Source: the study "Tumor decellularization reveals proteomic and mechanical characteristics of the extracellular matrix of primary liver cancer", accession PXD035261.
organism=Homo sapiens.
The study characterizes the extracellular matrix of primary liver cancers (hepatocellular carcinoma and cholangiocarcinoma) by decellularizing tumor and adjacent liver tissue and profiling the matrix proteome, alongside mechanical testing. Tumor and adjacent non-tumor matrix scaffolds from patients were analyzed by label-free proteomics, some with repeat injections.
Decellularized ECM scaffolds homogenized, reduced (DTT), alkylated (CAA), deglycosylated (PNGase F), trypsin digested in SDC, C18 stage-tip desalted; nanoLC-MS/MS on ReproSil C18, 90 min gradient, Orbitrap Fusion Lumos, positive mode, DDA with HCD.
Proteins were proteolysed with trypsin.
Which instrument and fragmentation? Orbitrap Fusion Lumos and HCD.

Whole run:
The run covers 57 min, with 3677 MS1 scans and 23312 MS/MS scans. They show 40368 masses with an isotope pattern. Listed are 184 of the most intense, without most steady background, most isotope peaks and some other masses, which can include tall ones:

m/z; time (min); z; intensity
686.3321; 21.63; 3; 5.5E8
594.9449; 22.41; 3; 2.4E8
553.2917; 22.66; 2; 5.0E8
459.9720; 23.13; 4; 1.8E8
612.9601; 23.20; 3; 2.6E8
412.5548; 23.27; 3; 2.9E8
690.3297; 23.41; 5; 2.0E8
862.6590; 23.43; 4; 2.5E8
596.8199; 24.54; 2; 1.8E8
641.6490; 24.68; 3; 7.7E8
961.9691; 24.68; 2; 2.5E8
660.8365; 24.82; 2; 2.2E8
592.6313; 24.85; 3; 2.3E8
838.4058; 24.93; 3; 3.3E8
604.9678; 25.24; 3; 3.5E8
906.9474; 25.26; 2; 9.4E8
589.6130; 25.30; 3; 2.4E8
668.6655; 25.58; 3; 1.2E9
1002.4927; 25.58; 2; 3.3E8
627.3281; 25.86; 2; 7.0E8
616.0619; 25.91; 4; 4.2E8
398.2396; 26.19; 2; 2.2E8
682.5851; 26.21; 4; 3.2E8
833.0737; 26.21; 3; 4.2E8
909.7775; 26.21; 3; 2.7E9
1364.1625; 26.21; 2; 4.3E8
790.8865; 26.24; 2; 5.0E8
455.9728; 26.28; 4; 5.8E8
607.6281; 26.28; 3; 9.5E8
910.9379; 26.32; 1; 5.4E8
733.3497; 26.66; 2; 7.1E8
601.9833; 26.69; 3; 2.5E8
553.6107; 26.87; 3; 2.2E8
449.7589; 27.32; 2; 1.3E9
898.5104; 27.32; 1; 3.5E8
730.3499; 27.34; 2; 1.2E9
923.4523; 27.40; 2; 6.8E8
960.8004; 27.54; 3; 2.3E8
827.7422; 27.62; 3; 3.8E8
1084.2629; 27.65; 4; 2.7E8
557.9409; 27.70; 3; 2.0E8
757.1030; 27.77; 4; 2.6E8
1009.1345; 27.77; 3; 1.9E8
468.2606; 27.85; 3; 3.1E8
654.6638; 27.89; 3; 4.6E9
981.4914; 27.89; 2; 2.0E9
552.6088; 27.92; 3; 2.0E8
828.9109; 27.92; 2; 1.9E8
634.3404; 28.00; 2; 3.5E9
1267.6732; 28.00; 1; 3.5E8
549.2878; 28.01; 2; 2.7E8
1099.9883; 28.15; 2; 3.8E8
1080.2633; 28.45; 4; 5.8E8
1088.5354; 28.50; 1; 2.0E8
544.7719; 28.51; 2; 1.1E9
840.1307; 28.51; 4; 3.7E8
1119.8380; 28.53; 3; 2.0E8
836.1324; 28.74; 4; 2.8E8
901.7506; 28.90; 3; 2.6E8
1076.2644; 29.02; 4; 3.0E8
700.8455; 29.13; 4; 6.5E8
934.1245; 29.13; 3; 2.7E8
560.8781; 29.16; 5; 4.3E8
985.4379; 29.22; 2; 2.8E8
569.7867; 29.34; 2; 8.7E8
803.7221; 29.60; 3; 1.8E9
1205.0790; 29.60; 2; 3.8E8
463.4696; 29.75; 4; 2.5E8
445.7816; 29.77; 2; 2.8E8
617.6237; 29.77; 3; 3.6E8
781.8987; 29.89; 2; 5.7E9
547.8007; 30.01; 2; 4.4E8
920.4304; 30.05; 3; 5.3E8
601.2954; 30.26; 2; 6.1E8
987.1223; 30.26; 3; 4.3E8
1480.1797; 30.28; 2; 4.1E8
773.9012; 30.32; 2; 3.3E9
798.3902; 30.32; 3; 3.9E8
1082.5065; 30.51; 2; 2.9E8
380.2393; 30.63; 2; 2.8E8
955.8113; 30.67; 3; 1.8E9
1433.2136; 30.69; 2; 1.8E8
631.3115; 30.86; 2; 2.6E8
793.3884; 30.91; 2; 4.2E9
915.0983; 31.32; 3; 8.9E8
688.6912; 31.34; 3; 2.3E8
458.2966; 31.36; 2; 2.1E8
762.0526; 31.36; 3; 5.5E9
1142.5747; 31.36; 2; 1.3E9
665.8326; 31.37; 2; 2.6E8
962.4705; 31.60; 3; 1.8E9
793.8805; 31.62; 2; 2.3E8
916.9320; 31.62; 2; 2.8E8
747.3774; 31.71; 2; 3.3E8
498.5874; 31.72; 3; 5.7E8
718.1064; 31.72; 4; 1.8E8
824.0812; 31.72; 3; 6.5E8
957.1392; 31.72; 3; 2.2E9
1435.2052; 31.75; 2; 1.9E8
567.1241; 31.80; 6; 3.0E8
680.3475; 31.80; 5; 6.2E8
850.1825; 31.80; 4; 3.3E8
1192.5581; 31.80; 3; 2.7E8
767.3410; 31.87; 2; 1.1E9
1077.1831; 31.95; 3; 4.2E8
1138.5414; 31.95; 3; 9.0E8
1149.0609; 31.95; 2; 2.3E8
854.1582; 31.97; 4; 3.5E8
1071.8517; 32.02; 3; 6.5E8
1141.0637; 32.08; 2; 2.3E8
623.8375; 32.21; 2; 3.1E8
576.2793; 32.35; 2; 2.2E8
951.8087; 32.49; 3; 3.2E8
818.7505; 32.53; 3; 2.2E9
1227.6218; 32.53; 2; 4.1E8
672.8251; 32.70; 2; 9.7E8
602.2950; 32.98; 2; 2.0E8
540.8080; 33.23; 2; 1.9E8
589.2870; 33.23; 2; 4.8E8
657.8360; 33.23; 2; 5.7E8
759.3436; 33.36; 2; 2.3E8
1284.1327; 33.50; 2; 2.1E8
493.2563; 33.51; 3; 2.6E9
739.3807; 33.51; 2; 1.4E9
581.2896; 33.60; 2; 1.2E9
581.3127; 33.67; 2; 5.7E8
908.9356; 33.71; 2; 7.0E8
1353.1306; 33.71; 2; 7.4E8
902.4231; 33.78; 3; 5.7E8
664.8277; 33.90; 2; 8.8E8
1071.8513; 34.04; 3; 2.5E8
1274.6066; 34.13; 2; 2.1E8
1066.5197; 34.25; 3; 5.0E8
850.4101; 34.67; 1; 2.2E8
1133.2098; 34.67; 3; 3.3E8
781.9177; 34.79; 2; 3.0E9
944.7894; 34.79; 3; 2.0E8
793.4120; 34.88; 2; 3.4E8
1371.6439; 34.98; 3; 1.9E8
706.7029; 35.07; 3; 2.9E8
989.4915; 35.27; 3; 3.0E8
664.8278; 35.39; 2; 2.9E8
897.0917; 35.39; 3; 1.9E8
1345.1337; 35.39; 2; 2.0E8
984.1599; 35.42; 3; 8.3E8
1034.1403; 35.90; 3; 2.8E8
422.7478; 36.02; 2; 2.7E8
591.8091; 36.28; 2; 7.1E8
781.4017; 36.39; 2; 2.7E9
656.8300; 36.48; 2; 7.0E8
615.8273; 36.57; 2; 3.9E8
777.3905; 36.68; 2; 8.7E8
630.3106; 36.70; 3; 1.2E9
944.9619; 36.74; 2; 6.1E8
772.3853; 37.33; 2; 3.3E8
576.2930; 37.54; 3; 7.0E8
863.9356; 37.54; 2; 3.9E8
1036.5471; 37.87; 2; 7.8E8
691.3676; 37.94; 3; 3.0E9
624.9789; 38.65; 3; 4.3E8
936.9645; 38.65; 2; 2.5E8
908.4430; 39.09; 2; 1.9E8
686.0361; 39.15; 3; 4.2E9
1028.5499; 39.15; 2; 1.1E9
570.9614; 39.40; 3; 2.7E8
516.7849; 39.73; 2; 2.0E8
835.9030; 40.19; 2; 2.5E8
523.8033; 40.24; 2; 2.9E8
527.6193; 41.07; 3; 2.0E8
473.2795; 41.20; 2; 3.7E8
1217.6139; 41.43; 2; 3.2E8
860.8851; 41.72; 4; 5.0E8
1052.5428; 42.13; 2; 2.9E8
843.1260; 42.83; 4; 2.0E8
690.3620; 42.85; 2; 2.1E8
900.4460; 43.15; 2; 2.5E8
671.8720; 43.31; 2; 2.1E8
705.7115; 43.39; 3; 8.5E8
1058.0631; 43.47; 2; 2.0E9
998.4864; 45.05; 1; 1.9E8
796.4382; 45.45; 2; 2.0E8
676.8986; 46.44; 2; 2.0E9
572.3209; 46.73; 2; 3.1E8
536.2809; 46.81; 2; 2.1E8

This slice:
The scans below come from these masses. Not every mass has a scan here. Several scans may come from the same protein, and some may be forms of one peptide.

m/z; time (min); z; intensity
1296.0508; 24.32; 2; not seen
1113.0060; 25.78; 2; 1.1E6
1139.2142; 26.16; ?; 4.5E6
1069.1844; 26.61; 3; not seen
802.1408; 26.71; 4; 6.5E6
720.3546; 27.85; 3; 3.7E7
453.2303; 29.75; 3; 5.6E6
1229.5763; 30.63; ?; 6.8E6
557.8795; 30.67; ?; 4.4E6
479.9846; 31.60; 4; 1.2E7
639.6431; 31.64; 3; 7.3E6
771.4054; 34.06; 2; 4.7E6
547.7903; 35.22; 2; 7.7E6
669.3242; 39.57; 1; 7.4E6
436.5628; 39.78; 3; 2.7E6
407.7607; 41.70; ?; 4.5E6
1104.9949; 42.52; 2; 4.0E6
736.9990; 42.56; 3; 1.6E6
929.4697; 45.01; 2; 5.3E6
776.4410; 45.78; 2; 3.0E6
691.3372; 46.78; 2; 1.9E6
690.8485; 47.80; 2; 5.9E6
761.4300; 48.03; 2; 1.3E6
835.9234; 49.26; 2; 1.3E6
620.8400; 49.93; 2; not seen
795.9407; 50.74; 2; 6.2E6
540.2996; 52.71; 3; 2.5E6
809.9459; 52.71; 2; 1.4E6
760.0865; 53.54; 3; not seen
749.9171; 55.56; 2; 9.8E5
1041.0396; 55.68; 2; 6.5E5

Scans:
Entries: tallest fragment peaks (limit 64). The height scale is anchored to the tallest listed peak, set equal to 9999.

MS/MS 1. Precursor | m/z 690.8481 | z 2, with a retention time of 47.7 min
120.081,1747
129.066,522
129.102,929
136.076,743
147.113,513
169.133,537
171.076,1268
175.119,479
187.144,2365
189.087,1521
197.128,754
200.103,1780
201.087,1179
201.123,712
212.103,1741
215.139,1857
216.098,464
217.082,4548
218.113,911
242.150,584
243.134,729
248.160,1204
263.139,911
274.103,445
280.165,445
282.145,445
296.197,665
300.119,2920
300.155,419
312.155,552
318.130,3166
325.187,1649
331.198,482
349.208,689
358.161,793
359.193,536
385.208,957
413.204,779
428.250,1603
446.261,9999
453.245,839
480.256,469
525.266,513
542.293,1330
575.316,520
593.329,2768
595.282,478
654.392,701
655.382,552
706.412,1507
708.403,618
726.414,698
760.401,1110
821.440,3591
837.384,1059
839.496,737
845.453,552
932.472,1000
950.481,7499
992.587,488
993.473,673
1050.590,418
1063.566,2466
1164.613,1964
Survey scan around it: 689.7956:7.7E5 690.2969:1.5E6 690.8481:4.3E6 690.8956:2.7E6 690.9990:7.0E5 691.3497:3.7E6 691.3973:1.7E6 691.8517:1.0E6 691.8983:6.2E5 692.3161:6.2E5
Assigned peaks:
147.11: y1 +K
248.16: y2 +T
349.21: y3 +T
446.26: y4 +P
593.33: y5 +F
706.41: y6 +L
821.44: y7 +D
950.48: y8 +E
1063.57: y9 +L
1164.61: y10 +T
217.08: b2 +TD
318.13: b3 +T
129.10: y1-H2O
331.20: y3-H2O
428.25: y4-H2O
575.32: y5-H2O
932.47: y8-H2O
300.12: b3-H2O
413.20: b4-H2O
189.09: a2
187.14: internal TL-CO
197.13: internal TL-H2O
215.14: internal TL
243.13: internal LE
282.15: internal PTT-H2O
300.16: internal PTT
358.16: internal LED
120.08: imm(F)
What it could be:
- TDTLEDLFPTTK 0.99

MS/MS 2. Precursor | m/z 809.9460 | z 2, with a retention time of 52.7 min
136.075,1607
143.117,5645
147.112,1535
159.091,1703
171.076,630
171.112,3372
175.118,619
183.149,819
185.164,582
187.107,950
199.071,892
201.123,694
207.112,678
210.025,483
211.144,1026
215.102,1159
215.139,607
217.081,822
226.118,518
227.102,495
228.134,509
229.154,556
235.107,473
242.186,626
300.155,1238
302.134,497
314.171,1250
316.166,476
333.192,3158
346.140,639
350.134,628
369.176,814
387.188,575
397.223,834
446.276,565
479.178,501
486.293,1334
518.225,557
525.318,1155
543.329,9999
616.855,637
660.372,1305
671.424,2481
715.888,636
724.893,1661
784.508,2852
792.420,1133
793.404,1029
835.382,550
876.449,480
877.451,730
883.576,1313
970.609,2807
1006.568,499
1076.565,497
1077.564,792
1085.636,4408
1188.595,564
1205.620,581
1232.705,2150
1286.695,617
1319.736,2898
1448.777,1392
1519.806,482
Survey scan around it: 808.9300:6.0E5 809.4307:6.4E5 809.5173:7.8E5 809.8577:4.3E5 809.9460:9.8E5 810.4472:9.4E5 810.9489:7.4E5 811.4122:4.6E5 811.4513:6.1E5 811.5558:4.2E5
Assigned peaks:
147.11: y1 +K
333.19: y2 +W
446.28: y3 +L
543.33: y4 +P
671.42: y5 +K
784.51: y6 +L
883.58: y7 +V
970.61: y8 +S
1085.64: y9 +D
1232.71: y10 +F
616.86: y10++
1319.74: y11 +S
660.37: y11++
1448.78: y12 +E
724.89: y12++
171.11: b2 +GI
300.16: b3 +E
387.19: b4 +S
835.38: b8
1076.57: b10 +LK
1286.70: b12 +PL
316.17: y2-NH3
525.32: y4-H2O
715.89: y12-H2O++
369.18: b4-H2O
143.12: a2
183.15: internal PL-CO
187.11: internal SV
199.07: internal ES-H2O
207.11: internal SF-CO
211.14: internal PL
217.08: internal ES
235.11: internal SF
242.19: internal LK
302.13: internal DSV
350.13: internal SFD
397.22: internal PLW
479.18: internal ESFD
159.09: imm(W)
What it could be:
- GIESFDSVLKPLWK 0.99

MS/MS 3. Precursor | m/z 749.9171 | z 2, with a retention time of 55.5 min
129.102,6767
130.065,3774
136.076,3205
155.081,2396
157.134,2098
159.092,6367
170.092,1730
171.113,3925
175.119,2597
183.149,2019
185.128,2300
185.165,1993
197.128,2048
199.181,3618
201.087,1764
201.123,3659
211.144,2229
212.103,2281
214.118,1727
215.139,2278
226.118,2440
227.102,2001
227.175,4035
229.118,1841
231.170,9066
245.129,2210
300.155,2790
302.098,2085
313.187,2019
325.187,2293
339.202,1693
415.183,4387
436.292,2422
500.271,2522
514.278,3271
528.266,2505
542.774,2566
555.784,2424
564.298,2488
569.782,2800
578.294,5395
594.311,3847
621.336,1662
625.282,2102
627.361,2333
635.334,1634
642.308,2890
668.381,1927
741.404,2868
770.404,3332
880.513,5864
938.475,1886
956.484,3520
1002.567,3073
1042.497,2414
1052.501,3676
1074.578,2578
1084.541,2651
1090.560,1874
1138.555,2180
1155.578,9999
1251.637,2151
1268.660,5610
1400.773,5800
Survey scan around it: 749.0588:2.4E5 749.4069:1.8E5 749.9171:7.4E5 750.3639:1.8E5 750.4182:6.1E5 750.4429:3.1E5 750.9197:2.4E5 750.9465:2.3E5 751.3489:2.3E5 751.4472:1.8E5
Assigned peaks:
231.17: y2 +LV
171.11: b2 +LG
300.16: b3 +E
415.18: b4 +D
528.27: b5 +L
642.31: b6 +N
770.40: b7 +K
956.48: b8 +W
1084.54: b9 +Q
542.77: b9++
1155.58: b10 +A
578.29: b10++
1268.66: b11 +L
625.28: b6-NH3
938.48: b8-H2O
1138.56: b10-NH3
569.78: b10-NH3++
1251.64: b11-NH3
500.27: a5
741.40: parent-NH3++
302.10: internal GED
313.19: internal QAL
514.28: internal KWQA
159.09: imm(W)
What it could be:
- LGEDLNKWQALLV 0.99

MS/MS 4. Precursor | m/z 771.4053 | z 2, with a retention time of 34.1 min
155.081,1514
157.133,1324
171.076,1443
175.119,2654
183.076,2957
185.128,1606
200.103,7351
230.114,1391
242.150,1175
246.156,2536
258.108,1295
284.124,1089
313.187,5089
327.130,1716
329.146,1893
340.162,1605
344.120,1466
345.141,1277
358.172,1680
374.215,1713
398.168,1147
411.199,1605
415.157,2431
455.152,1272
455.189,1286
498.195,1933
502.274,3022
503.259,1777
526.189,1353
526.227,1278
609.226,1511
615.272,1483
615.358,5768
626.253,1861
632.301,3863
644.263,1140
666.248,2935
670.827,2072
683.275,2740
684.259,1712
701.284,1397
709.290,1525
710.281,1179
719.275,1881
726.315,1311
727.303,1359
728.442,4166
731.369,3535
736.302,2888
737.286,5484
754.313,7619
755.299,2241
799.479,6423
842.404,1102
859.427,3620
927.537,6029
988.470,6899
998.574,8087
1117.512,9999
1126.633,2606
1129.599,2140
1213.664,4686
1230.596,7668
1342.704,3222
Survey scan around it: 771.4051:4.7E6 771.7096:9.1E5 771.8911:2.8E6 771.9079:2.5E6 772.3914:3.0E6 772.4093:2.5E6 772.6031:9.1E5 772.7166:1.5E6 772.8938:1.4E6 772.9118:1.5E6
Assigned peaks:
175.12: y1 +R
246.16: y2 +A
374.22: y3 +Q
502.27: y4 +Q
615.36: y5 +L
728.44: y6 +I
799.48: y7 +A
927.54: y8 +Q
998.57: y9 +A
1126.63: y10 +Q
1213.66: y11 +S
1342.70: y12 +E
200.10: b2 +AQ
329.15: b3 +E
615.27: b6 +SQA
183.08: b2-NH3
398.17: b4-H2O
526.23: b5-H2O
313.19: internal QAI
327.13: internal QES-H2O
345.14: internal QES
What it could be:
- AQESQAQAILQQAR 0.99

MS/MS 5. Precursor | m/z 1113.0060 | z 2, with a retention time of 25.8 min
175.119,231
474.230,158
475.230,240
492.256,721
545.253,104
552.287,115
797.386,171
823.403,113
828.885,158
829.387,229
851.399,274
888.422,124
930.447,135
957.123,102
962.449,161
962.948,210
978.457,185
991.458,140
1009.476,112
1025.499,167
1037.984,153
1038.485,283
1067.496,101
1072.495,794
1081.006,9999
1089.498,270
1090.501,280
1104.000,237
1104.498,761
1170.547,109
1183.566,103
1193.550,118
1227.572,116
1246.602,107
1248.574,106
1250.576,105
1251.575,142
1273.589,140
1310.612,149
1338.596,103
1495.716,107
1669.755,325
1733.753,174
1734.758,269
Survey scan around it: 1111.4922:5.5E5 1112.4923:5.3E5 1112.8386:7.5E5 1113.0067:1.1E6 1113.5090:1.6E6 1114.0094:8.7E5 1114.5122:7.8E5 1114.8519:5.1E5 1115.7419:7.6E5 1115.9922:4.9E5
Assigned peaks:
175.12: y1 +R
492.26: y4 +P[Oxidation]GF
888.42: y8
1170.55: y11 +PQG
1227.57: y12 +G
552.29: b6
851.40: b9 +P[Oxidation]GE
1733.75: b18
475.23: y4-NH3
1310.61: y13-CH4SO
991.46: b11-CH4SO
1273.59: b14-CH4SO
1669.76: b18-CH4SO
823.40: a9
1081.01: parent-CH4SO++
1104.00: parent-H2O++
1104.50: parent-NH3++
1734.76: b18 iso1
What it could be:
- RGPP[Oxidation]GAP[Oxidation]GEM[Oxidation]GPQGPP[Oxidation]GEP[Oxidation]GFR 0.35
- something unlisted 0.65

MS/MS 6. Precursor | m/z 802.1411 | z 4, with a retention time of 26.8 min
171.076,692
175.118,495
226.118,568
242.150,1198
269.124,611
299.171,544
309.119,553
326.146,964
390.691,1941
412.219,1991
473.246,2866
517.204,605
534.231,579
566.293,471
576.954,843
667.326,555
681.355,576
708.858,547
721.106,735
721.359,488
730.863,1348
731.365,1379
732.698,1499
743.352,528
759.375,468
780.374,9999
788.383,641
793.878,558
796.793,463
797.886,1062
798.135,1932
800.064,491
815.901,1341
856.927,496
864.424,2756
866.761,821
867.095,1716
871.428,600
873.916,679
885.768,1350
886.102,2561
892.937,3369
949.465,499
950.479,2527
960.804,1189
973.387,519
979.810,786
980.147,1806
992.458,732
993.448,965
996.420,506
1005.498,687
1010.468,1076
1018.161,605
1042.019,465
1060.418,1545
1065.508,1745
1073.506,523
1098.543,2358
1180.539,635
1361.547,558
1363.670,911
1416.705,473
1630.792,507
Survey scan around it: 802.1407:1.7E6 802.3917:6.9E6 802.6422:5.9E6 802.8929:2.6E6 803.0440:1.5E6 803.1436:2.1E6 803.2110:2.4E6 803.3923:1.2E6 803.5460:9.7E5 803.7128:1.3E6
Assigned peaks:
175.12: y1 +R
473.25: y4 +P[Oxidation]GQ
667.33: y6 +GH
780.37: y7 +P[Oxidation]
390.69: y7++
950.48: y9 +GL
1065.51: y10 +D
1363.67: y13 +P[Oxidation]GK
730.86: y14++ +P
759.38: y15++ +G
1630.79: y16 +P[Oxidation]
815.90: y16++
864.42: y17++ +P
892.94: y18++ +G
1042.02: y21++ +GP[Oxidation]K
1098.54: y22++ +P[Oxidation]
732.70: y22+++
866.76: y26+++
885.77: y27+++ +G
960.80: y29+++ +PQ
979.81: y30+++ +G
269.12: b3 +GPN
326.15: b4 +G
1010.47: b11
1180.54: b13 +P[Oxidation]G
788.38: b17++
309.12: b4-NH3
534.23: b6-NH3
992.46: b11-H2O
993.45: b11-NH3
797.89: parent-NH3++++
171.08: internal P[Oxidation]G
226.12: internal PQ
242.15: internal P[Oxidation]K
299.17: internal GP[Oxidation]K
412.22: internal P[Oxidation]GP[Oxidation]K
566.29: internal P[Oxidation]GP[Oxidation]KGP
731.37: y14++ iso1
798.14: parent-NH3++++ iso1
867.10: y26+++ iso1
886.10: y27+++ iso1
980.15: y30+++ iso1
What it could be:
- GPNGPQGPTGFP[Oxidation]GP[Oxidation]KGPP[Oxidation]GPP[Oxidation]GKDGLP[Oxidation]GHP[Oxidation]GQR 0.75
- something unlisted 0.25

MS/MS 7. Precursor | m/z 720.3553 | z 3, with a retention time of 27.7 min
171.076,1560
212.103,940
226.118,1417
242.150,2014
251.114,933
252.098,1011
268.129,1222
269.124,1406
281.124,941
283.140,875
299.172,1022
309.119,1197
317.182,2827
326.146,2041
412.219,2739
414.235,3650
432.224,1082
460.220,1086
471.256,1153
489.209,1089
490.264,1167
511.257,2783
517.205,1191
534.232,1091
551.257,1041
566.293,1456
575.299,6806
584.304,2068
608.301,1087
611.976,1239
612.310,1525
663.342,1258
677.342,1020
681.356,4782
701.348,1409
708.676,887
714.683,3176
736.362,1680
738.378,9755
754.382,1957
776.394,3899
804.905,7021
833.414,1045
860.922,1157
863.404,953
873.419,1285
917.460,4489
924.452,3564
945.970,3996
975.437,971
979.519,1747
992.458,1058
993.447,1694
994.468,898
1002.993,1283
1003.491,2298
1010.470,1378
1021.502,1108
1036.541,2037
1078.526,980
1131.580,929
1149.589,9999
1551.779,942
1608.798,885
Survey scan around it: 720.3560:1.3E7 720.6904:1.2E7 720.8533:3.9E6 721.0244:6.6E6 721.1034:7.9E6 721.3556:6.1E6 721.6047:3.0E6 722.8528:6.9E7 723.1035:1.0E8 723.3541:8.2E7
Assigned peaks:
317.18: y3 +P[Oxidation]GK
414.24: y4 +P
471.26: y5 +G
584.30: y6 +P[Oxidation]
681.36: y7 +P
738.38: y8 +G
979.52: y10 +P[Oxidation]K
490.26: y10++
1036.54: y11 +G
1149.59: y12 +P[Oxidation]
575.30: y12++
677.34: y14++ +GF
1551.78: y16 +PT
776.39: y16++
1608.80: y17 +G
804.91: y17++
917.46: y19++ +PQ
945.97: y20++ +G
1002.99: y21++ +N
701.35: y22+++ +P
269.12: b3 +GPN
326.15: b4 +G
551.26: b6 +PQ
863.40: b10
1010.47: b11 +F
873.42: b19++
299.17: y3-H2O
251.11: b3-H2O
252.10: b3-NH3
309.12: b4-NH3
534.23: b6-NH3
992.46: b11-H2O
993.45: b11-NH3
714.68: parent-NH3+++
171.08: internal P[Oxidation]G
212.10: internal PN
226.12: internal PQ
242.15: internal P[Oxidation]K
268.13: internal GPP[Oxidation]
283.14: internal GPQ
412.22: internal P[Oxidation]GP[Oxidation]K
566.29: internal P[Oxidation]GP[Oxidation]KGP
1003.49: y21++ iso1
What it could be:
- GPNGPQGPTGFP[Oxidation]GP[Oxidation]KGPP[Oxidation]GPP[Oxidation]GK 0.75
- something unlisted 0.25

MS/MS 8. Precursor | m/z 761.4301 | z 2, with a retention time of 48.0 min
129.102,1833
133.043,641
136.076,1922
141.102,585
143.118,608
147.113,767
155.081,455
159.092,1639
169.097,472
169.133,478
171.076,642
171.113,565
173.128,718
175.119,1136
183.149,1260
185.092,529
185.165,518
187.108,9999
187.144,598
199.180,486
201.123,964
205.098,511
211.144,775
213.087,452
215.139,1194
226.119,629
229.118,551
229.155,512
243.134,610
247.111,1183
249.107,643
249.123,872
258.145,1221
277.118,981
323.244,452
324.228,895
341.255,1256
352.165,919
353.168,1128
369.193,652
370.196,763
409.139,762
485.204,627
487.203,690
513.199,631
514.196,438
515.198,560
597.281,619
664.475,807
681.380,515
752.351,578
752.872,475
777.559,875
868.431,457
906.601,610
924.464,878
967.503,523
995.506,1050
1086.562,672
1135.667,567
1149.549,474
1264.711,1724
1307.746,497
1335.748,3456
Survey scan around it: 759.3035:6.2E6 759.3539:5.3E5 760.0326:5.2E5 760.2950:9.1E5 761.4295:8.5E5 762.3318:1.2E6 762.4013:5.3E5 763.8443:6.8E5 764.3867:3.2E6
Assigned peaks:
187.11: y2 +PA
258.15: y3 +A
341.26: b3 +KLV
664.48: b6 +PLL
777.56: b7 +L
906.60: b8 +E
1135.67: b11 +DGG
1264.71: b12 +E
1335.75: b13 +A
169.10: y2-H2O
323.24: b3-H2O
324.23: b3-NH3
681.38: internal PLLLED
What it could be:
- KLVPLLLEDGGEAPA 0.99

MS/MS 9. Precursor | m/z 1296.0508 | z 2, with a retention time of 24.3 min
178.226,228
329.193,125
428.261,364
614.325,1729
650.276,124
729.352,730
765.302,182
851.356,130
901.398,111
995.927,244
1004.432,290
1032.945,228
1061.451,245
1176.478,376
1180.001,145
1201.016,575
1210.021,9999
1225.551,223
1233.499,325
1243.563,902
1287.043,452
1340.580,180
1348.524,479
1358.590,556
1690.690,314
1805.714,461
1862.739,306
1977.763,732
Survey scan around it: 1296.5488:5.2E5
Assigned peaks:
329.19: y3 +GPR
428.26: y4 +V
614.33: y6 +GE
729.35: y7 +D
901.40: y9 +GD
1243.56: y12 +GER
1358.59: y13 +D
1004.43: y20++
1032.95: y21++ +G
1210.02: y25++
851.36: b10
1061.45: b12 +PP[Oxidation]
1233.50: b14 +GD
1348.52: b15 +D
1690.69: b18 +GER
1862.74: b20 +GD
1977.76: b21 +D
1225.55: y12-H2O
1340.58: y13-H2O
995.93: y20-NH3++
1201.02: y25-H2O++
1287.04: parent-H2O++
What it could be:
- GDP[Oxidation]GPSGPP[Oxidation]GPP[Oxidation]GDDGERGDDGEVGPR 0.30
- something unlisted 0.70

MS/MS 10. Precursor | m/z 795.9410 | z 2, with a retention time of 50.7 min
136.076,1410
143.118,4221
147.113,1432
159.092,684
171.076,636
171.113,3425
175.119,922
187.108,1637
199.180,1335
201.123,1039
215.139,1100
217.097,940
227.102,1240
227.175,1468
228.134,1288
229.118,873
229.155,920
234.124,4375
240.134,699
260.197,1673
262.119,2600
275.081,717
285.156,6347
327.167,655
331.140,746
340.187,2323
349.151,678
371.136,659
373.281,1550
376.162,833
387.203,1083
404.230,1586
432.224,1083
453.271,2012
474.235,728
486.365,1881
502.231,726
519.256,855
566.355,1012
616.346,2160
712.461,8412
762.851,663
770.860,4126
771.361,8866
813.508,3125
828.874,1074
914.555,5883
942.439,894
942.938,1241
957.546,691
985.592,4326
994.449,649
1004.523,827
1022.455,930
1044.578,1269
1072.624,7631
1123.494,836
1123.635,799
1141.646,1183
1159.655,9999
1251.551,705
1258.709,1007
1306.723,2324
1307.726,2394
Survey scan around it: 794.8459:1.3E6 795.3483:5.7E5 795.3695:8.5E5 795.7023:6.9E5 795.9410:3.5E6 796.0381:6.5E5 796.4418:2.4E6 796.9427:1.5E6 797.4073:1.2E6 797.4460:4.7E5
Assigned peaks:
147.11: y1 +K
260.20: y2 +L
373.28: y3 +L
486.37: y4 +L
712.46: y6 +PE
813.51: y7 +T
914.56: y8 +T
985.59: y9 +A
1072.62: y10 +S
1159.66: y11 +S
1306.72: y12 +F
171.11: b2 +GL
285.16: b3 +N
432.22: b4 +F
519.26: b5 +S
1141.65: y11-H2O
502.23: b5-NH3
143.12: a2
404.23: a4
199.18: internal LL-CO
227.10: internal PE
227.18: internal LL
228.13: internal LN
234.12: internal NF-CO
262.12: internal NF
331.14: internal NFS-H2O
340.19: internal PEL
349.15: internal NFS
453.27: internal PELL
566.36: internal PELLL
1307.73: y12 iso1
What it could be:
- GLNFSSATTPELLLK 0.99

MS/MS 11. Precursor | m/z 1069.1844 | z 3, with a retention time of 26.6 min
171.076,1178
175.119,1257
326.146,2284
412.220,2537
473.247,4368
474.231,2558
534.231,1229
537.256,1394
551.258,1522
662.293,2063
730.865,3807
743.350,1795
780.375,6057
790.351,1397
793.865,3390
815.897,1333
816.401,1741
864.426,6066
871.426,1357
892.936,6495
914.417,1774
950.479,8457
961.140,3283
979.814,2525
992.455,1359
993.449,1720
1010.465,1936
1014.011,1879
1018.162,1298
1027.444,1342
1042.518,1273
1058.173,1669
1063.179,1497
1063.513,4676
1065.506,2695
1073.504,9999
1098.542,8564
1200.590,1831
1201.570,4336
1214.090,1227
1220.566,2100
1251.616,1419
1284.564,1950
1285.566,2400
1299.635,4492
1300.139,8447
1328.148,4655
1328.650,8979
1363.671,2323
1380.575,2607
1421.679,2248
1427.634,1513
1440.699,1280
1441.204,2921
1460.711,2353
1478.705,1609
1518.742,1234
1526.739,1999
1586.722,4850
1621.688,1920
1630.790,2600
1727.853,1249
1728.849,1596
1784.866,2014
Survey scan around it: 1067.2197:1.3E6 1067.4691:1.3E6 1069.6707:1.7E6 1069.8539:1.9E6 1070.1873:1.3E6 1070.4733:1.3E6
Assigned peaks:
175.12: y1 +R
473.25: y4 +P[Oxidation]GQ
780.38: y7 +P[Oxidation]GH
950.48: y9 +GL
1065.51: y10 +D
1363.67: y13 +P[Oxidation]GK
1460.71: y14 +P
730.87: y14++
1630.79: y16 +P[Oxidation]G
815.90: y16++
1727.85: y17 +P
864.43: y17++
1784.87: y18 +G
892.94: y18++
1098.54: y22++
1200.59: y24++ +GF
1299.64: y26++ +PT
1328.15: y27++ +G
1440.70: y29++ +PQ
979.81: y30+++ +G
326.15: b4
551.26: b6 +PQ
1010.47: b11
1421.68: b15
1478.71: b16 +G
534.23: b6-NH3
992.46: b11-H2O
993.45: b11-NH3
1063.18: parent-H2O+++
1063.51: parent-NH3+++
171.08: internal P[Oxidation]G
412.22: internal P[Oxidation]GP[Oxidation]K
816.40: y16++ iso1
1300.14: y26++ iso1
1328.65: y27++ iso1
1441.20: y29++ iso1
1728.85: y17 iso1
What it could be:
- GPNGPQGPTGFP[Oxidation]GP[Oxidation]KGPP[Oxidation]GPP[Oxidation]GKDGLP[Oxidation]GHP[Oxidation]GQR 0.35
- something unlisted 0.65

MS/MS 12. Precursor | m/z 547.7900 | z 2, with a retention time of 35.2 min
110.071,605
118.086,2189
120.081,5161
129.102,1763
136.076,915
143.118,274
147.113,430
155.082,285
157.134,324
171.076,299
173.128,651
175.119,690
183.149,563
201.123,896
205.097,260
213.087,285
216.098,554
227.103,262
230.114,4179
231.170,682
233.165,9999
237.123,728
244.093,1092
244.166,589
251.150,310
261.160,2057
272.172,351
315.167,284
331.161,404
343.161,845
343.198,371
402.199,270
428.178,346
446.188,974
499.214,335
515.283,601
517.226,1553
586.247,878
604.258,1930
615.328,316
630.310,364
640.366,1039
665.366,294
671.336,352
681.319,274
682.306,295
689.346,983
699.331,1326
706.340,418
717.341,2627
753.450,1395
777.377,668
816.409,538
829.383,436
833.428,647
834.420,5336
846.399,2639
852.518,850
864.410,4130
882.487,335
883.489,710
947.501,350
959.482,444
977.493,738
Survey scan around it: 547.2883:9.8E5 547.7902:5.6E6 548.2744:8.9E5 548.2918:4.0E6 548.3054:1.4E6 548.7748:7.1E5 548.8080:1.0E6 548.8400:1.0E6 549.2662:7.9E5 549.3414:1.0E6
Assigned peaks:
118.09: y1 +V
231.17: y2 +I
834.42: y8
947.50: y9 +I
261.16: b2 +FI
706.34: b6
777.38: b7 +A
864.41: b8 +S
977.49: b9 +I
816.41: y8-H2O
846.40: b8-H2O
959.48: b9-H2O
233.17: a2
173.13: internal IS-CO
201.12: internal IS
315.17: internal KDA
331.16: internal SDK
402.20: internal KDAS
446.19: internal SDKD
120.08: imm(F)
What it could be:
- FISDKDASIV 0.99

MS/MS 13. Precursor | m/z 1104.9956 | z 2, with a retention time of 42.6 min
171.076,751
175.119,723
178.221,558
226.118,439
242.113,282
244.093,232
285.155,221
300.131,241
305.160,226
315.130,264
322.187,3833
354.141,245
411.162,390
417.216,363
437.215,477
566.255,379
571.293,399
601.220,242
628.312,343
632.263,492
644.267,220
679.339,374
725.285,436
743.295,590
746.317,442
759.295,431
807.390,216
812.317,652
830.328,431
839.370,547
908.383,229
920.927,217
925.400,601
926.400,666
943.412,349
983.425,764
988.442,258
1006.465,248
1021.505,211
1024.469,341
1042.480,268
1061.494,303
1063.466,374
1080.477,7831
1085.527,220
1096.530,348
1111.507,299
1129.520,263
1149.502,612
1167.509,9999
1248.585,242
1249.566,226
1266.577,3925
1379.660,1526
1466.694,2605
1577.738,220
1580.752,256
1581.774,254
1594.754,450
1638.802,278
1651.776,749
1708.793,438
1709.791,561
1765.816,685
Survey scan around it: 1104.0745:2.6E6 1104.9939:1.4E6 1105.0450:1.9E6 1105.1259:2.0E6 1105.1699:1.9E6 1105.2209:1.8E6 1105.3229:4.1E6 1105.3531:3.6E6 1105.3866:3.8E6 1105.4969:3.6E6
Assigned peaks:
175.12: y1 +R
322.19: y2 +F
437.22: y3 +D
566.26: y4 +E
679.34: y5 +L
839.37: y6 +C[Carbamidomethyl]
926.40: y7 +S
983.43: y8 +G
1080.48: y9 +P
1167.51: y10 +S
1266.58: y11 +V
1379.66: y12 +L
1466.69: y13 +S
1594.75: y14 +Q
1651.78: y15 +G
1708.79: y16 +G
1765.82: y17 +G
315.13: b4
743.30: b9
830.33: b10 +S
943.41: b11 +L
1042.48: b12 +V
1129.52: b13 +S
305.16: y2-NH3
1149.50: y10-H2O
1577.74: y14-NH3
725.29: b9-H2O
812.32: b10-H2O
925.40: b11-H2O
1024.47: b12-H2O
1111.51: b13-H2O
242.11: internal SPG
244.09: internal AGD
300.13: internal GGGQ
644.27: internal PGSC[Carbamidomethyl]LE
1709.79: y16 iso1
What it could be:
- AAGDEGGGQSLVSPGSC[Carbamidomethyl]LEDFR 0.99

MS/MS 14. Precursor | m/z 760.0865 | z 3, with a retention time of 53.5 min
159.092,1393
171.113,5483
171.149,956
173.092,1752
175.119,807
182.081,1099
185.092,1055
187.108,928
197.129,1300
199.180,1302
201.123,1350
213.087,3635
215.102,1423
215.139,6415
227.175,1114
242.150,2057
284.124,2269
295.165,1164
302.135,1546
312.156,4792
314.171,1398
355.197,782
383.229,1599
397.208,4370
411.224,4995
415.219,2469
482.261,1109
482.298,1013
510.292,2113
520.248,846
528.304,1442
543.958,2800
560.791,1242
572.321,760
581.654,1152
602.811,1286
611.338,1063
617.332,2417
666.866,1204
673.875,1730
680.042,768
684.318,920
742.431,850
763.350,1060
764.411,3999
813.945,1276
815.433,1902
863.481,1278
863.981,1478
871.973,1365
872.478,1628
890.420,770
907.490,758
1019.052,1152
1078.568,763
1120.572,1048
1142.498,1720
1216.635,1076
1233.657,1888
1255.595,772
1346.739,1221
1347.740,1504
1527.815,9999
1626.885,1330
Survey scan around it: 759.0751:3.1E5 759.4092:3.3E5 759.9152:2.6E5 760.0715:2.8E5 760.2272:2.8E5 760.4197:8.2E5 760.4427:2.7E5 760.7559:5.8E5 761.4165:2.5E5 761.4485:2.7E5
Assigned peaks:
182.08: y1 +Y
295.17: y2 +L
1216.64: y10
1527.82: y13 +PTL
764.41: y13++
1626.89: y14 +V
813.95: y14++
863.48: y15++ +V
1019.05: y18++ +PDV
171.11: b2 +VA
242.15: b3 +A
284.12: internal APD
312.16: internal PDV
314.17: internal DVV
411.22: internal PDVV
510.29: internal PDVVV
863.98: y15++ iso1
What it could be:
- VAAPDVVVPTLDTVRHEALLY 0.90

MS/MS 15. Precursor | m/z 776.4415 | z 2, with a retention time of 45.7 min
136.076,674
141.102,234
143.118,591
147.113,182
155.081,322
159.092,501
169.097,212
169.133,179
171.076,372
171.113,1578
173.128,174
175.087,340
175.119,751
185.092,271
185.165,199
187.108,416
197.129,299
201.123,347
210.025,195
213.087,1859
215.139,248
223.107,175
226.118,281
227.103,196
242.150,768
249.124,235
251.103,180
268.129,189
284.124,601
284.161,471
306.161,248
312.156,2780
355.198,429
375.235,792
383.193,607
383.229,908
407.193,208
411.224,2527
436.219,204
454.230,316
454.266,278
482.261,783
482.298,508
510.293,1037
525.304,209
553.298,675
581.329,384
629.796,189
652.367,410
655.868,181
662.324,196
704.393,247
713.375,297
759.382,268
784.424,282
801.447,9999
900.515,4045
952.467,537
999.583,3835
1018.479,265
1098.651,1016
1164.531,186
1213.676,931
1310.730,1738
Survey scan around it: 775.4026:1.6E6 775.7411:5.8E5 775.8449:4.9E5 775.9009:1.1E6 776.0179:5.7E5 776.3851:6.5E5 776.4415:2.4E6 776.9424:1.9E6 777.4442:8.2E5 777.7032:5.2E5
Relative to scan 14, this peptide measures about 726.37 Da lighter. Shared peaks include that scan's b2 and b3. Shifted by that mass, divided by the ion's charge: scan 14's y13 to 801.45 (y7 here), y14 to 900.52 (y8 here), y18++ to 655.87 (y12++ here).
Assigned peaks:
175.12: y1 +R
375.24: y3 +TV
704.39: y6 +TLD
801.45: y7 +P
900.52: y8 +V
999.58: y9 +V
1098.65: y10 +V
1213.68: y11 +D
1310.73: y12 +P
655.87: y12++
171.11: b2 +VA
242.15: b3 +A
454.23: b5 +PD
553.30: b6 +V
652.37: b7 +V
784.42: y7-NH3
436.22: b5-H2O
143.12: a2
525.30: a6
141.10: internal AP-CO
169.10: internal AP
169.13: internal VP-CO
173.13: internal TV-CO
185.09: internal PD-CO
197.13: internal VP
201.12: internal TV
213.09: internal PD
215.14: internal TL
284.12: internal APD
312.16: internal PDV
383.19: internal APDV
411.22: internal PDVV
510.29: internal PDVVV
What it could be:
- VAAPDVVVPTLDTVR 0.99

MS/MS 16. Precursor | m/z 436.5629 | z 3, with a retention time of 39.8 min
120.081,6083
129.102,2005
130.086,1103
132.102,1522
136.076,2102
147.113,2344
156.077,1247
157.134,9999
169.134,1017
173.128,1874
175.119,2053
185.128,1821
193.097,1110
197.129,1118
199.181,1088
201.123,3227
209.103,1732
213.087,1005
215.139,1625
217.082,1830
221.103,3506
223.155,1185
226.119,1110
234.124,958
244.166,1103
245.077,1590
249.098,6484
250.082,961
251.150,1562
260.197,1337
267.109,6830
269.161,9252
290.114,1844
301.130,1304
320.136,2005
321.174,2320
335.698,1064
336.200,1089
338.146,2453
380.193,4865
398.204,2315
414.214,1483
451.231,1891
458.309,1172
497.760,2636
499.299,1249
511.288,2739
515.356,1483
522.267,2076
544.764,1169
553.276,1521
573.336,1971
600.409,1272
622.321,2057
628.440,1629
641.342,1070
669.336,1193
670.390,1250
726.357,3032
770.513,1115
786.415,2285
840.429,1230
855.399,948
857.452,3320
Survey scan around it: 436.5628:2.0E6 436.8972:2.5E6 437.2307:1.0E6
Assigned peaks:
132.10: y1 +I
269.16: y2 +H
398.20: y3 +E
511.29: y4 +L
786.42: y6 +FQ
857.45: y7 +A
497.76: y8++ +H
185.13: b2 +AL
451.23: b4 +EH
226.12: b4++
522.27: b5 +A
669.34: b6 +F
251.15: y2-H2O
380.19: y3-H2O
622.32: y5-NH3
840.43: y7-NH3
553.28: y9-H2O++
157.13: a2
641.34: a6
209.10: internal HA
249.10: internal EH-H2O
267.11: internal EH
320.14: internal EHA-H2O
338.15: internal EHA
120.08: imm(F)
What it could be:
- ALEHAFQLEHI 0.99

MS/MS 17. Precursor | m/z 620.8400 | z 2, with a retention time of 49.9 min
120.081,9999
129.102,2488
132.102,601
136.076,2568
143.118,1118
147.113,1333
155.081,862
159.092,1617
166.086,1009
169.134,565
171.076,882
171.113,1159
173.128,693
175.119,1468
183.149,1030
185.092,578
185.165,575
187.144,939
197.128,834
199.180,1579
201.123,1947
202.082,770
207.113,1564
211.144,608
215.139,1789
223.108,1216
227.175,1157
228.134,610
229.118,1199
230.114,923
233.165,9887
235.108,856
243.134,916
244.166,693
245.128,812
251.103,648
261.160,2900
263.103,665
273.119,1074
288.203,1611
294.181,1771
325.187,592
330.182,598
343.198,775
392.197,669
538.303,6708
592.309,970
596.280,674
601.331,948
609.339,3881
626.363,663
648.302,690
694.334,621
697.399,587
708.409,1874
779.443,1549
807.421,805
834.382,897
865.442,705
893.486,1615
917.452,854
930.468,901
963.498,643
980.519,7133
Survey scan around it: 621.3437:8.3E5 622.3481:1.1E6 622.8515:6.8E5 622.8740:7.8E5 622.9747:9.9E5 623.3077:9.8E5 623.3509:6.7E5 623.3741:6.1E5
Assigned peaks:
147.11: y1 +K
294.18: y2 +F
538.30: y4 +PF
609.34: y5 +A
708.41: y6 +V
779.44: y7 +A
893.49: y8 +N
980.52: y9 +S
261.16: b2 +FI
129.10: y1-H2O
592.31: y5-NH3
963.50: y9-NH3
330.18: b3-H2O
930.47: b9-NH3
233.17: a2
143.12: internal AV-CO
171.11: internal AV
173.13: internal IS-CO
201.12: internal IS
202.08: internal SN
245.13: internal PF
273.12: internal SNA
392.20: internal PFF
120.08: imm(F)
What it could be:
- FISNAVAPFFK 0.99

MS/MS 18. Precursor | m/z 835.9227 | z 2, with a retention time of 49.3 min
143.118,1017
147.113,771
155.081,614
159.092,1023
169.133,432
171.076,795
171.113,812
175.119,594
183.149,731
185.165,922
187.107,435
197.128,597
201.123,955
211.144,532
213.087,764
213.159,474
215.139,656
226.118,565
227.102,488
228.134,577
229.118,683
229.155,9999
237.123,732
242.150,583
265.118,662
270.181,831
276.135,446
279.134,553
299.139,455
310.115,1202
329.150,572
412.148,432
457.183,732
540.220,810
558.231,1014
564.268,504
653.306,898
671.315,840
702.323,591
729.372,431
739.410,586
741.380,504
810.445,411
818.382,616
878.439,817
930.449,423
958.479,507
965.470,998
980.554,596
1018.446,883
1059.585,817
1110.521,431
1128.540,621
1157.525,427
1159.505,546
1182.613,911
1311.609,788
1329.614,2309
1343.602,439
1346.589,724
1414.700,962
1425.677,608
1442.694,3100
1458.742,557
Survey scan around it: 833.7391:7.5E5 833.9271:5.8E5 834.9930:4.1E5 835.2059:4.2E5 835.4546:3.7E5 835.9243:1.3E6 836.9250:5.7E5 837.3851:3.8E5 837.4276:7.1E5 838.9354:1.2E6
Assigned peaks:
229.16: y2 +PI
171.11: b2 +AV
741.38: b7
878.44: b8 +H
965.47: b9 +S
1128.54: b10 +Y
1329.61: b12 +SN
1442.69: b13 +L
211.14: y2-H2O
1110.52: b10-H2O
1311.61: b12-H2O
1425.68: b13-NH3
143.12: a2
1414.70: a13
What it could be:
- AVDDLNLHSYSNLPI 0.99

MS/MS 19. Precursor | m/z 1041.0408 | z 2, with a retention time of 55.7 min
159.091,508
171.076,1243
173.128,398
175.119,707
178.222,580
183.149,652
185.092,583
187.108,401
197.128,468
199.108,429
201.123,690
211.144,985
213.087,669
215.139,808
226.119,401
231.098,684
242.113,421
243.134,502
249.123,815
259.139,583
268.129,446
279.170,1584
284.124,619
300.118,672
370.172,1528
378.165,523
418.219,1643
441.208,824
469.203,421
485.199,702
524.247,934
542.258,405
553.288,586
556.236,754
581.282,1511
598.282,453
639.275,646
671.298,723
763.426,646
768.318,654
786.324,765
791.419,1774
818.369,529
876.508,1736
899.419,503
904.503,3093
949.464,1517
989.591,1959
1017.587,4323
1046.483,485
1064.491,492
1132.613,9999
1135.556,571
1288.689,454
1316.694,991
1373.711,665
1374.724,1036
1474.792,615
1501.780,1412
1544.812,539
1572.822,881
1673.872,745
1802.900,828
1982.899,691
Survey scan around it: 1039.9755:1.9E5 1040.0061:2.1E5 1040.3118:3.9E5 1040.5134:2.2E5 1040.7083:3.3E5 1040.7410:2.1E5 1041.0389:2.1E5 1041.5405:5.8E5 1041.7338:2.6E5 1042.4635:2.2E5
Assigned peaks:
279.17: y2 +FI
949.46: y9
1064.49: y10 +D
418.22: b3 +FNR
581.28: b4 +Y
791.42: b6 +PL
904.50: b7 +I
1017.59: b8 +I
1132.61: b9 +D
1316.69: b11 +PS
1373.71: b12 +G
1501.78: b13 +Q
1572.82: b14 +A
1673.87: b15 +T
1802.90: b16 +E
1046.48: y10-H2O
553.29: a4
763.43: a6
876.51: a7
989.59: a8
1544.81: a14
183.15: internal PL-CO
185.09: internal PS
211.14: internal PL
213.09: internal DP
231.10: internal TE
242.11: internal PSG
300.12: internal DPS
370.17: internal PSGQ
378.17: internal TEF
441.21: internal PSGQA
542.26: internal PSGQAT
1374.72: b12 iso1
What it could be:
- FNRYPLIIDPSGQATEFI 0.99

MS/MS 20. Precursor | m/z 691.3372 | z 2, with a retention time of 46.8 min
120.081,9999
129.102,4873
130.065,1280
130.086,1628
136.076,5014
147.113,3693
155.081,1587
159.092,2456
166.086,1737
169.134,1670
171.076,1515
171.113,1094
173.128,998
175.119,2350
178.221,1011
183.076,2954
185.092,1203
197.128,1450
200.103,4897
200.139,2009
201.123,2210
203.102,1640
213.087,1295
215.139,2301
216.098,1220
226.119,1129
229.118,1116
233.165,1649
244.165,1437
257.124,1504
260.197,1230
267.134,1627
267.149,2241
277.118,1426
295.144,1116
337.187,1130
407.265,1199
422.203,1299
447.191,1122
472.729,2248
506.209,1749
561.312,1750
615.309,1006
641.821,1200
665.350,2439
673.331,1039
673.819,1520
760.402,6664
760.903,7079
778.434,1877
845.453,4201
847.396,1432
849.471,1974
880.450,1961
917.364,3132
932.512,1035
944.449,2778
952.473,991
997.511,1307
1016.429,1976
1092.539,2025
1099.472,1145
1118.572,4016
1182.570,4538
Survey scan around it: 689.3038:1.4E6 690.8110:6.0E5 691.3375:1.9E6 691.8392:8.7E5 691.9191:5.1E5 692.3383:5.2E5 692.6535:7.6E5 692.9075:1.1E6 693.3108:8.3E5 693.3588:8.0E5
Assigned peaks:
147.11: y1 +K
260.20: y2 +L
407.27: y3 +F
665.35: y5 +EE
778.43: y6 +L
849.47: y7 +A
1182.57: y10 +GEM[Oxidation]
200.10: b2 +AQ
257.12: b3 +G
129.10: y1-H2O
130.09: y1-NH3
932.51: y8-CH4SO
1118.57: y10-CH4SO
183.08: b2-NH3
120.08: imm(F)
What it could be:
- AQGEM[Oxidation]ALEEFLK 0.99

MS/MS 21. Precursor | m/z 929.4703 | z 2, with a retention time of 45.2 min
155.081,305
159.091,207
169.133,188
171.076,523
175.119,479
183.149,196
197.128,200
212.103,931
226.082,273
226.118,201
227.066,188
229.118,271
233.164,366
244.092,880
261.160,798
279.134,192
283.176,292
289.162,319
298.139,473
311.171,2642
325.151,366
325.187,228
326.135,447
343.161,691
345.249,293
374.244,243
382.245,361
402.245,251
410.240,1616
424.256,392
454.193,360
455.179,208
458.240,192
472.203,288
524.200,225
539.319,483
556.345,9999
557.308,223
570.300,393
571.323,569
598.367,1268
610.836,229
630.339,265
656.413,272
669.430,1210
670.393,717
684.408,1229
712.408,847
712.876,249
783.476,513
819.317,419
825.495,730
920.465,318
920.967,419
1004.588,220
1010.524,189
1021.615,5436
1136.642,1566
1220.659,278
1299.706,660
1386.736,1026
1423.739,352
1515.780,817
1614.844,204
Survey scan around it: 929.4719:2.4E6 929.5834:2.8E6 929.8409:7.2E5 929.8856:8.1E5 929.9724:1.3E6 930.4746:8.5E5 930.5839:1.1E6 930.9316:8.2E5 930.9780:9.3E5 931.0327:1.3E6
Assigned peaks:
175.12: y1 +R
289.16: y2 +N
402.25: y3 +L
598.37: y5 +PV
712.41: y6 +N
825.50: y7 +L
1021.62: y9 +PV
1136.64: y10 +D
1299.71: y11 +Y
1386.74: y12 +S
1515.78: y13 +E
1614.84: y14 +V
244.09: b2 +QD
343.16: b3 +V
472.20: b4 +E
1004.59: y9-NH3
226.08: b2-H2O
227.07: b2-NH3
325.15: b3-H2O
326.14: b3-NH3
454.19: b4-H2O
455.18: b4-NH3
819.32: b7-H2O
920.47: parent-H2O++
311.17: internal NPV
325.19: internal LNP
424.26: internal PVLN
920.97: parent-H2O++ iso1
What it could be:
- QDVESYDPVLNPVLNR 0.99

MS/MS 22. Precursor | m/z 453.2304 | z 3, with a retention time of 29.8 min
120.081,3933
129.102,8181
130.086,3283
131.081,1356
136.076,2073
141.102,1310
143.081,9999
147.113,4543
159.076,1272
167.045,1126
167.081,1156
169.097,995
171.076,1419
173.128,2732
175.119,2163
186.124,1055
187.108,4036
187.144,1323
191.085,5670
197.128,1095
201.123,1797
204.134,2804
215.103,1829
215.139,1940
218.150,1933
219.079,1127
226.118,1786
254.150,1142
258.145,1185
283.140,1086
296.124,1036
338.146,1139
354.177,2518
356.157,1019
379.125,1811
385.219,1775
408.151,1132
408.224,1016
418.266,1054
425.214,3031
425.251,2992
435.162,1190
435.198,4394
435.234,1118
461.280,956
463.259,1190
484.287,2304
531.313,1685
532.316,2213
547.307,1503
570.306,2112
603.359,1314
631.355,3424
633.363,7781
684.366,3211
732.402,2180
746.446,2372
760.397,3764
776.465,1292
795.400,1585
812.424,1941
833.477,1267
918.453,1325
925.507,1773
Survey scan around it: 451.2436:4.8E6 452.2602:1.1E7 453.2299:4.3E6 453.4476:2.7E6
Assigned peaks:
147.11: y1 +K
204.13: y2 +G
418.27: y4 +TI
547.31: y5 +E
684.37: y6 +H
812.42: y7 +Q
925.51: y8 +I
463.26: y8++
570.31: y10++ +DV
219.08: b2 +SM
129.10: y1-H2O
130.09: y1-NH3
186.12: y2-H2O
187.11: y2-NH3
201.12: y4-NH3++
795.40: y7-NH3
191.09: a2
What it could be:
- SMDVIQHETIGK 0.99

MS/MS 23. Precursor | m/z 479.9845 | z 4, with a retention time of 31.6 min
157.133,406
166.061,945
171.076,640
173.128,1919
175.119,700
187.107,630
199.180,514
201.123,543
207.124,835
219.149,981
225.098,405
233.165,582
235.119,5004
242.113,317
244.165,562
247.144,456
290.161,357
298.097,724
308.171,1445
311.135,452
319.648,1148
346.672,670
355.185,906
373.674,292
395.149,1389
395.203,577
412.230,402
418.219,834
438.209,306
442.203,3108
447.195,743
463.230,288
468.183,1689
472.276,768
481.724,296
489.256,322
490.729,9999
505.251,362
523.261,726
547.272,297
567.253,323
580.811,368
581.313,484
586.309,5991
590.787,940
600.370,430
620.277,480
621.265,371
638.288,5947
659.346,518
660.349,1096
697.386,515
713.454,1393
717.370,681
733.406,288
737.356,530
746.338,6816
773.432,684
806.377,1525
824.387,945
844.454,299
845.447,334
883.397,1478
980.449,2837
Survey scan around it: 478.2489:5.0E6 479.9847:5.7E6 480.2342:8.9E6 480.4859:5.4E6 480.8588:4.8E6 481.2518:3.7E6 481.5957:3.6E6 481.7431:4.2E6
Assigned peaks:
175.12: y1 +R
418.22: y3 +GW
489.26: y4 +A
586.31: y5 +P
746.34: y6 +C[Carbamidomethyl]
373.67: y6++
883.40: y7 +H
442.20: y7++
980.45: y8 +P
490.73: y8++
547.27: y9++ +I
590.79: y10++ +S
308.17: b3 +AVH
395.20: b4 +S
523.26: b5 +Q
638.29: b6 +D
319.65: b6++
737.36: b7 +V
824.39: b8 +S
290.16: b3-H2O
505.25: b5-H2O
620.28: b6-H2O
621.27: b6-NH3
311.14: b6-NH3++
806.38: b8-H2O
173.13: internal SI-CO
187.11: internal VS
201.12: internal SI
207.12: internal PH-CO
225.10: internal HS
235.12: internal PH
298.10: internal HC[Carbamidomethyl]
395.15: internal PHC[Carbamidomethyl]
468.18: internal HSQD
What it could be:
- AVHSQDVSIPHC[Carbamidomethyl]PAGWR 0.99

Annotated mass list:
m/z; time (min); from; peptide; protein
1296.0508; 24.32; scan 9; GDP[Oxidation]GPSGPP[Oxidation]GPP[Oxidation]GDDGERGDDGEVGPR (only a guess); COL5A1, if the peptide is right
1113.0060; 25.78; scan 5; RGPP[Oxidation]GAP[Oxidation]GEM[Oxidation]GPQGPP[Oxidation]GEP[Oxidation]GFR (only a guess); COL4A2, if the peptide is right
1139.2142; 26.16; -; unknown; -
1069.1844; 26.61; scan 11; GPNGPQGPTGFP[Oxidation]GP[Oxidation]KGPP[Oxidation]GPP[Oxidation]GKDGLP[Oxidation]GHP[Oxidation]GQR (only a guess); COL5A1, if the peptide is right
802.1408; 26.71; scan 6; GPNGPQGPTGFP[Oxidation]GP[Oxidation]KGPP[Oxidation]GPP[Oxidation]GKDGLP[Oxidation]GHP[Oxidation]GQR (uncertain); COL5A1, if the peptide is right
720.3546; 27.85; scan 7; GPNGPQGPTGFP[Oxidation]GP[Oxidation]KGPP[Oxidation]GPP[Oxidation]GK (uncertain); COL5A1, if the peptide is right
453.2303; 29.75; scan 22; SMDVIQHETIGK; XRCC5
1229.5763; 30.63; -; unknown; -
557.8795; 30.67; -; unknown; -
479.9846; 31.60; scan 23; AVHSQDVSIPHC[Carbamidomethyl]PAGWR; COL4A2
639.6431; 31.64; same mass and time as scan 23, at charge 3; AVHSQDVSIPHC[Carbamidomethyl]PAGWR; COL4A2
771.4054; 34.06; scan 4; AQESQAQAILQQAR; COL5A1
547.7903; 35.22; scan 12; FISDKDASIV; PDIA3
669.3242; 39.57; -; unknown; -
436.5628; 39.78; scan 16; ALEHAFQLEHI; DYNC1H1
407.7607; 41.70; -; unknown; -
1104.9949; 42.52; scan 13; AAGDEGGGQSLVSPGSC[Carbamidomethyl]LEDFR; COL4A2
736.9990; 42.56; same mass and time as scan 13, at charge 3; AAGDEGGGQSLVSPGSC[Carbamidomethyl]LEDFR; COL4A2
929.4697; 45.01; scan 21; QDVESYDPVLNPVLNR; DYNC1H1
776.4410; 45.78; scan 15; VAAPDVVVPTLDTVR; DYNC1H1
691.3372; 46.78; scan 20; AQGEM[Oxidation]ALEEFLK; DYNC1H1
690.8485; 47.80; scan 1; TDTLEDLFPTTK; XRCC5
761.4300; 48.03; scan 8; KLVPLLLEDGGEAPA; DYNC1H1
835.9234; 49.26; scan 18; AVDDLNLHSYSNLPI; DYNC1H1
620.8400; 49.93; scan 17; FISNAVAPFFK; DYNC1H1
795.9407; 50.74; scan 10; GLNFSSATTPELLLK; DYNC1H1
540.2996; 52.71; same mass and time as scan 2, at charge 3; GIESFDSVLKPLWK; SF3B1
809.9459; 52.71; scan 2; GIESFDSVLKPLWK; SF3B1
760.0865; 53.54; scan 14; VAAPDVVVPTLDTVRHEALLY; DYNC1H1
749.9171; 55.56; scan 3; LGEDLNKWQALLV; DYNC1H1
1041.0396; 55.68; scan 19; FNRYPLIIDPSGQATEFI; DYNC1H1

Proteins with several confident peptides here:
- Scans 1 and 22: 2 peptides of X-ray repair cross-complementing protein 5 (XRCC5, P13010). These scans cover residues 114-125 and 470-481 of its 732 residues.
- Scans 3, 8, 10, 14, 15, 16, 17, 18, 19, 20 and 21: 11 peptides of Cytoplasmic dynein 1 heavy chain 1 (DYNC1H1, Q14204). These scans cover residues 36-50, 152-162, 884-898, 1072-1084, 1453-1464, 2436-2446, 2562-2582, 2619-2633, 3583-3600 and 3636-3651 of its 4646 residues.
- Scans 13 and 23: 2 peptides of Collagen alpha-2(IV) chain (COL4A2, P08572). These scans cover residues 1601-1617 and 1630-1651 of its 1712 residues. Scan 5 may belong here too.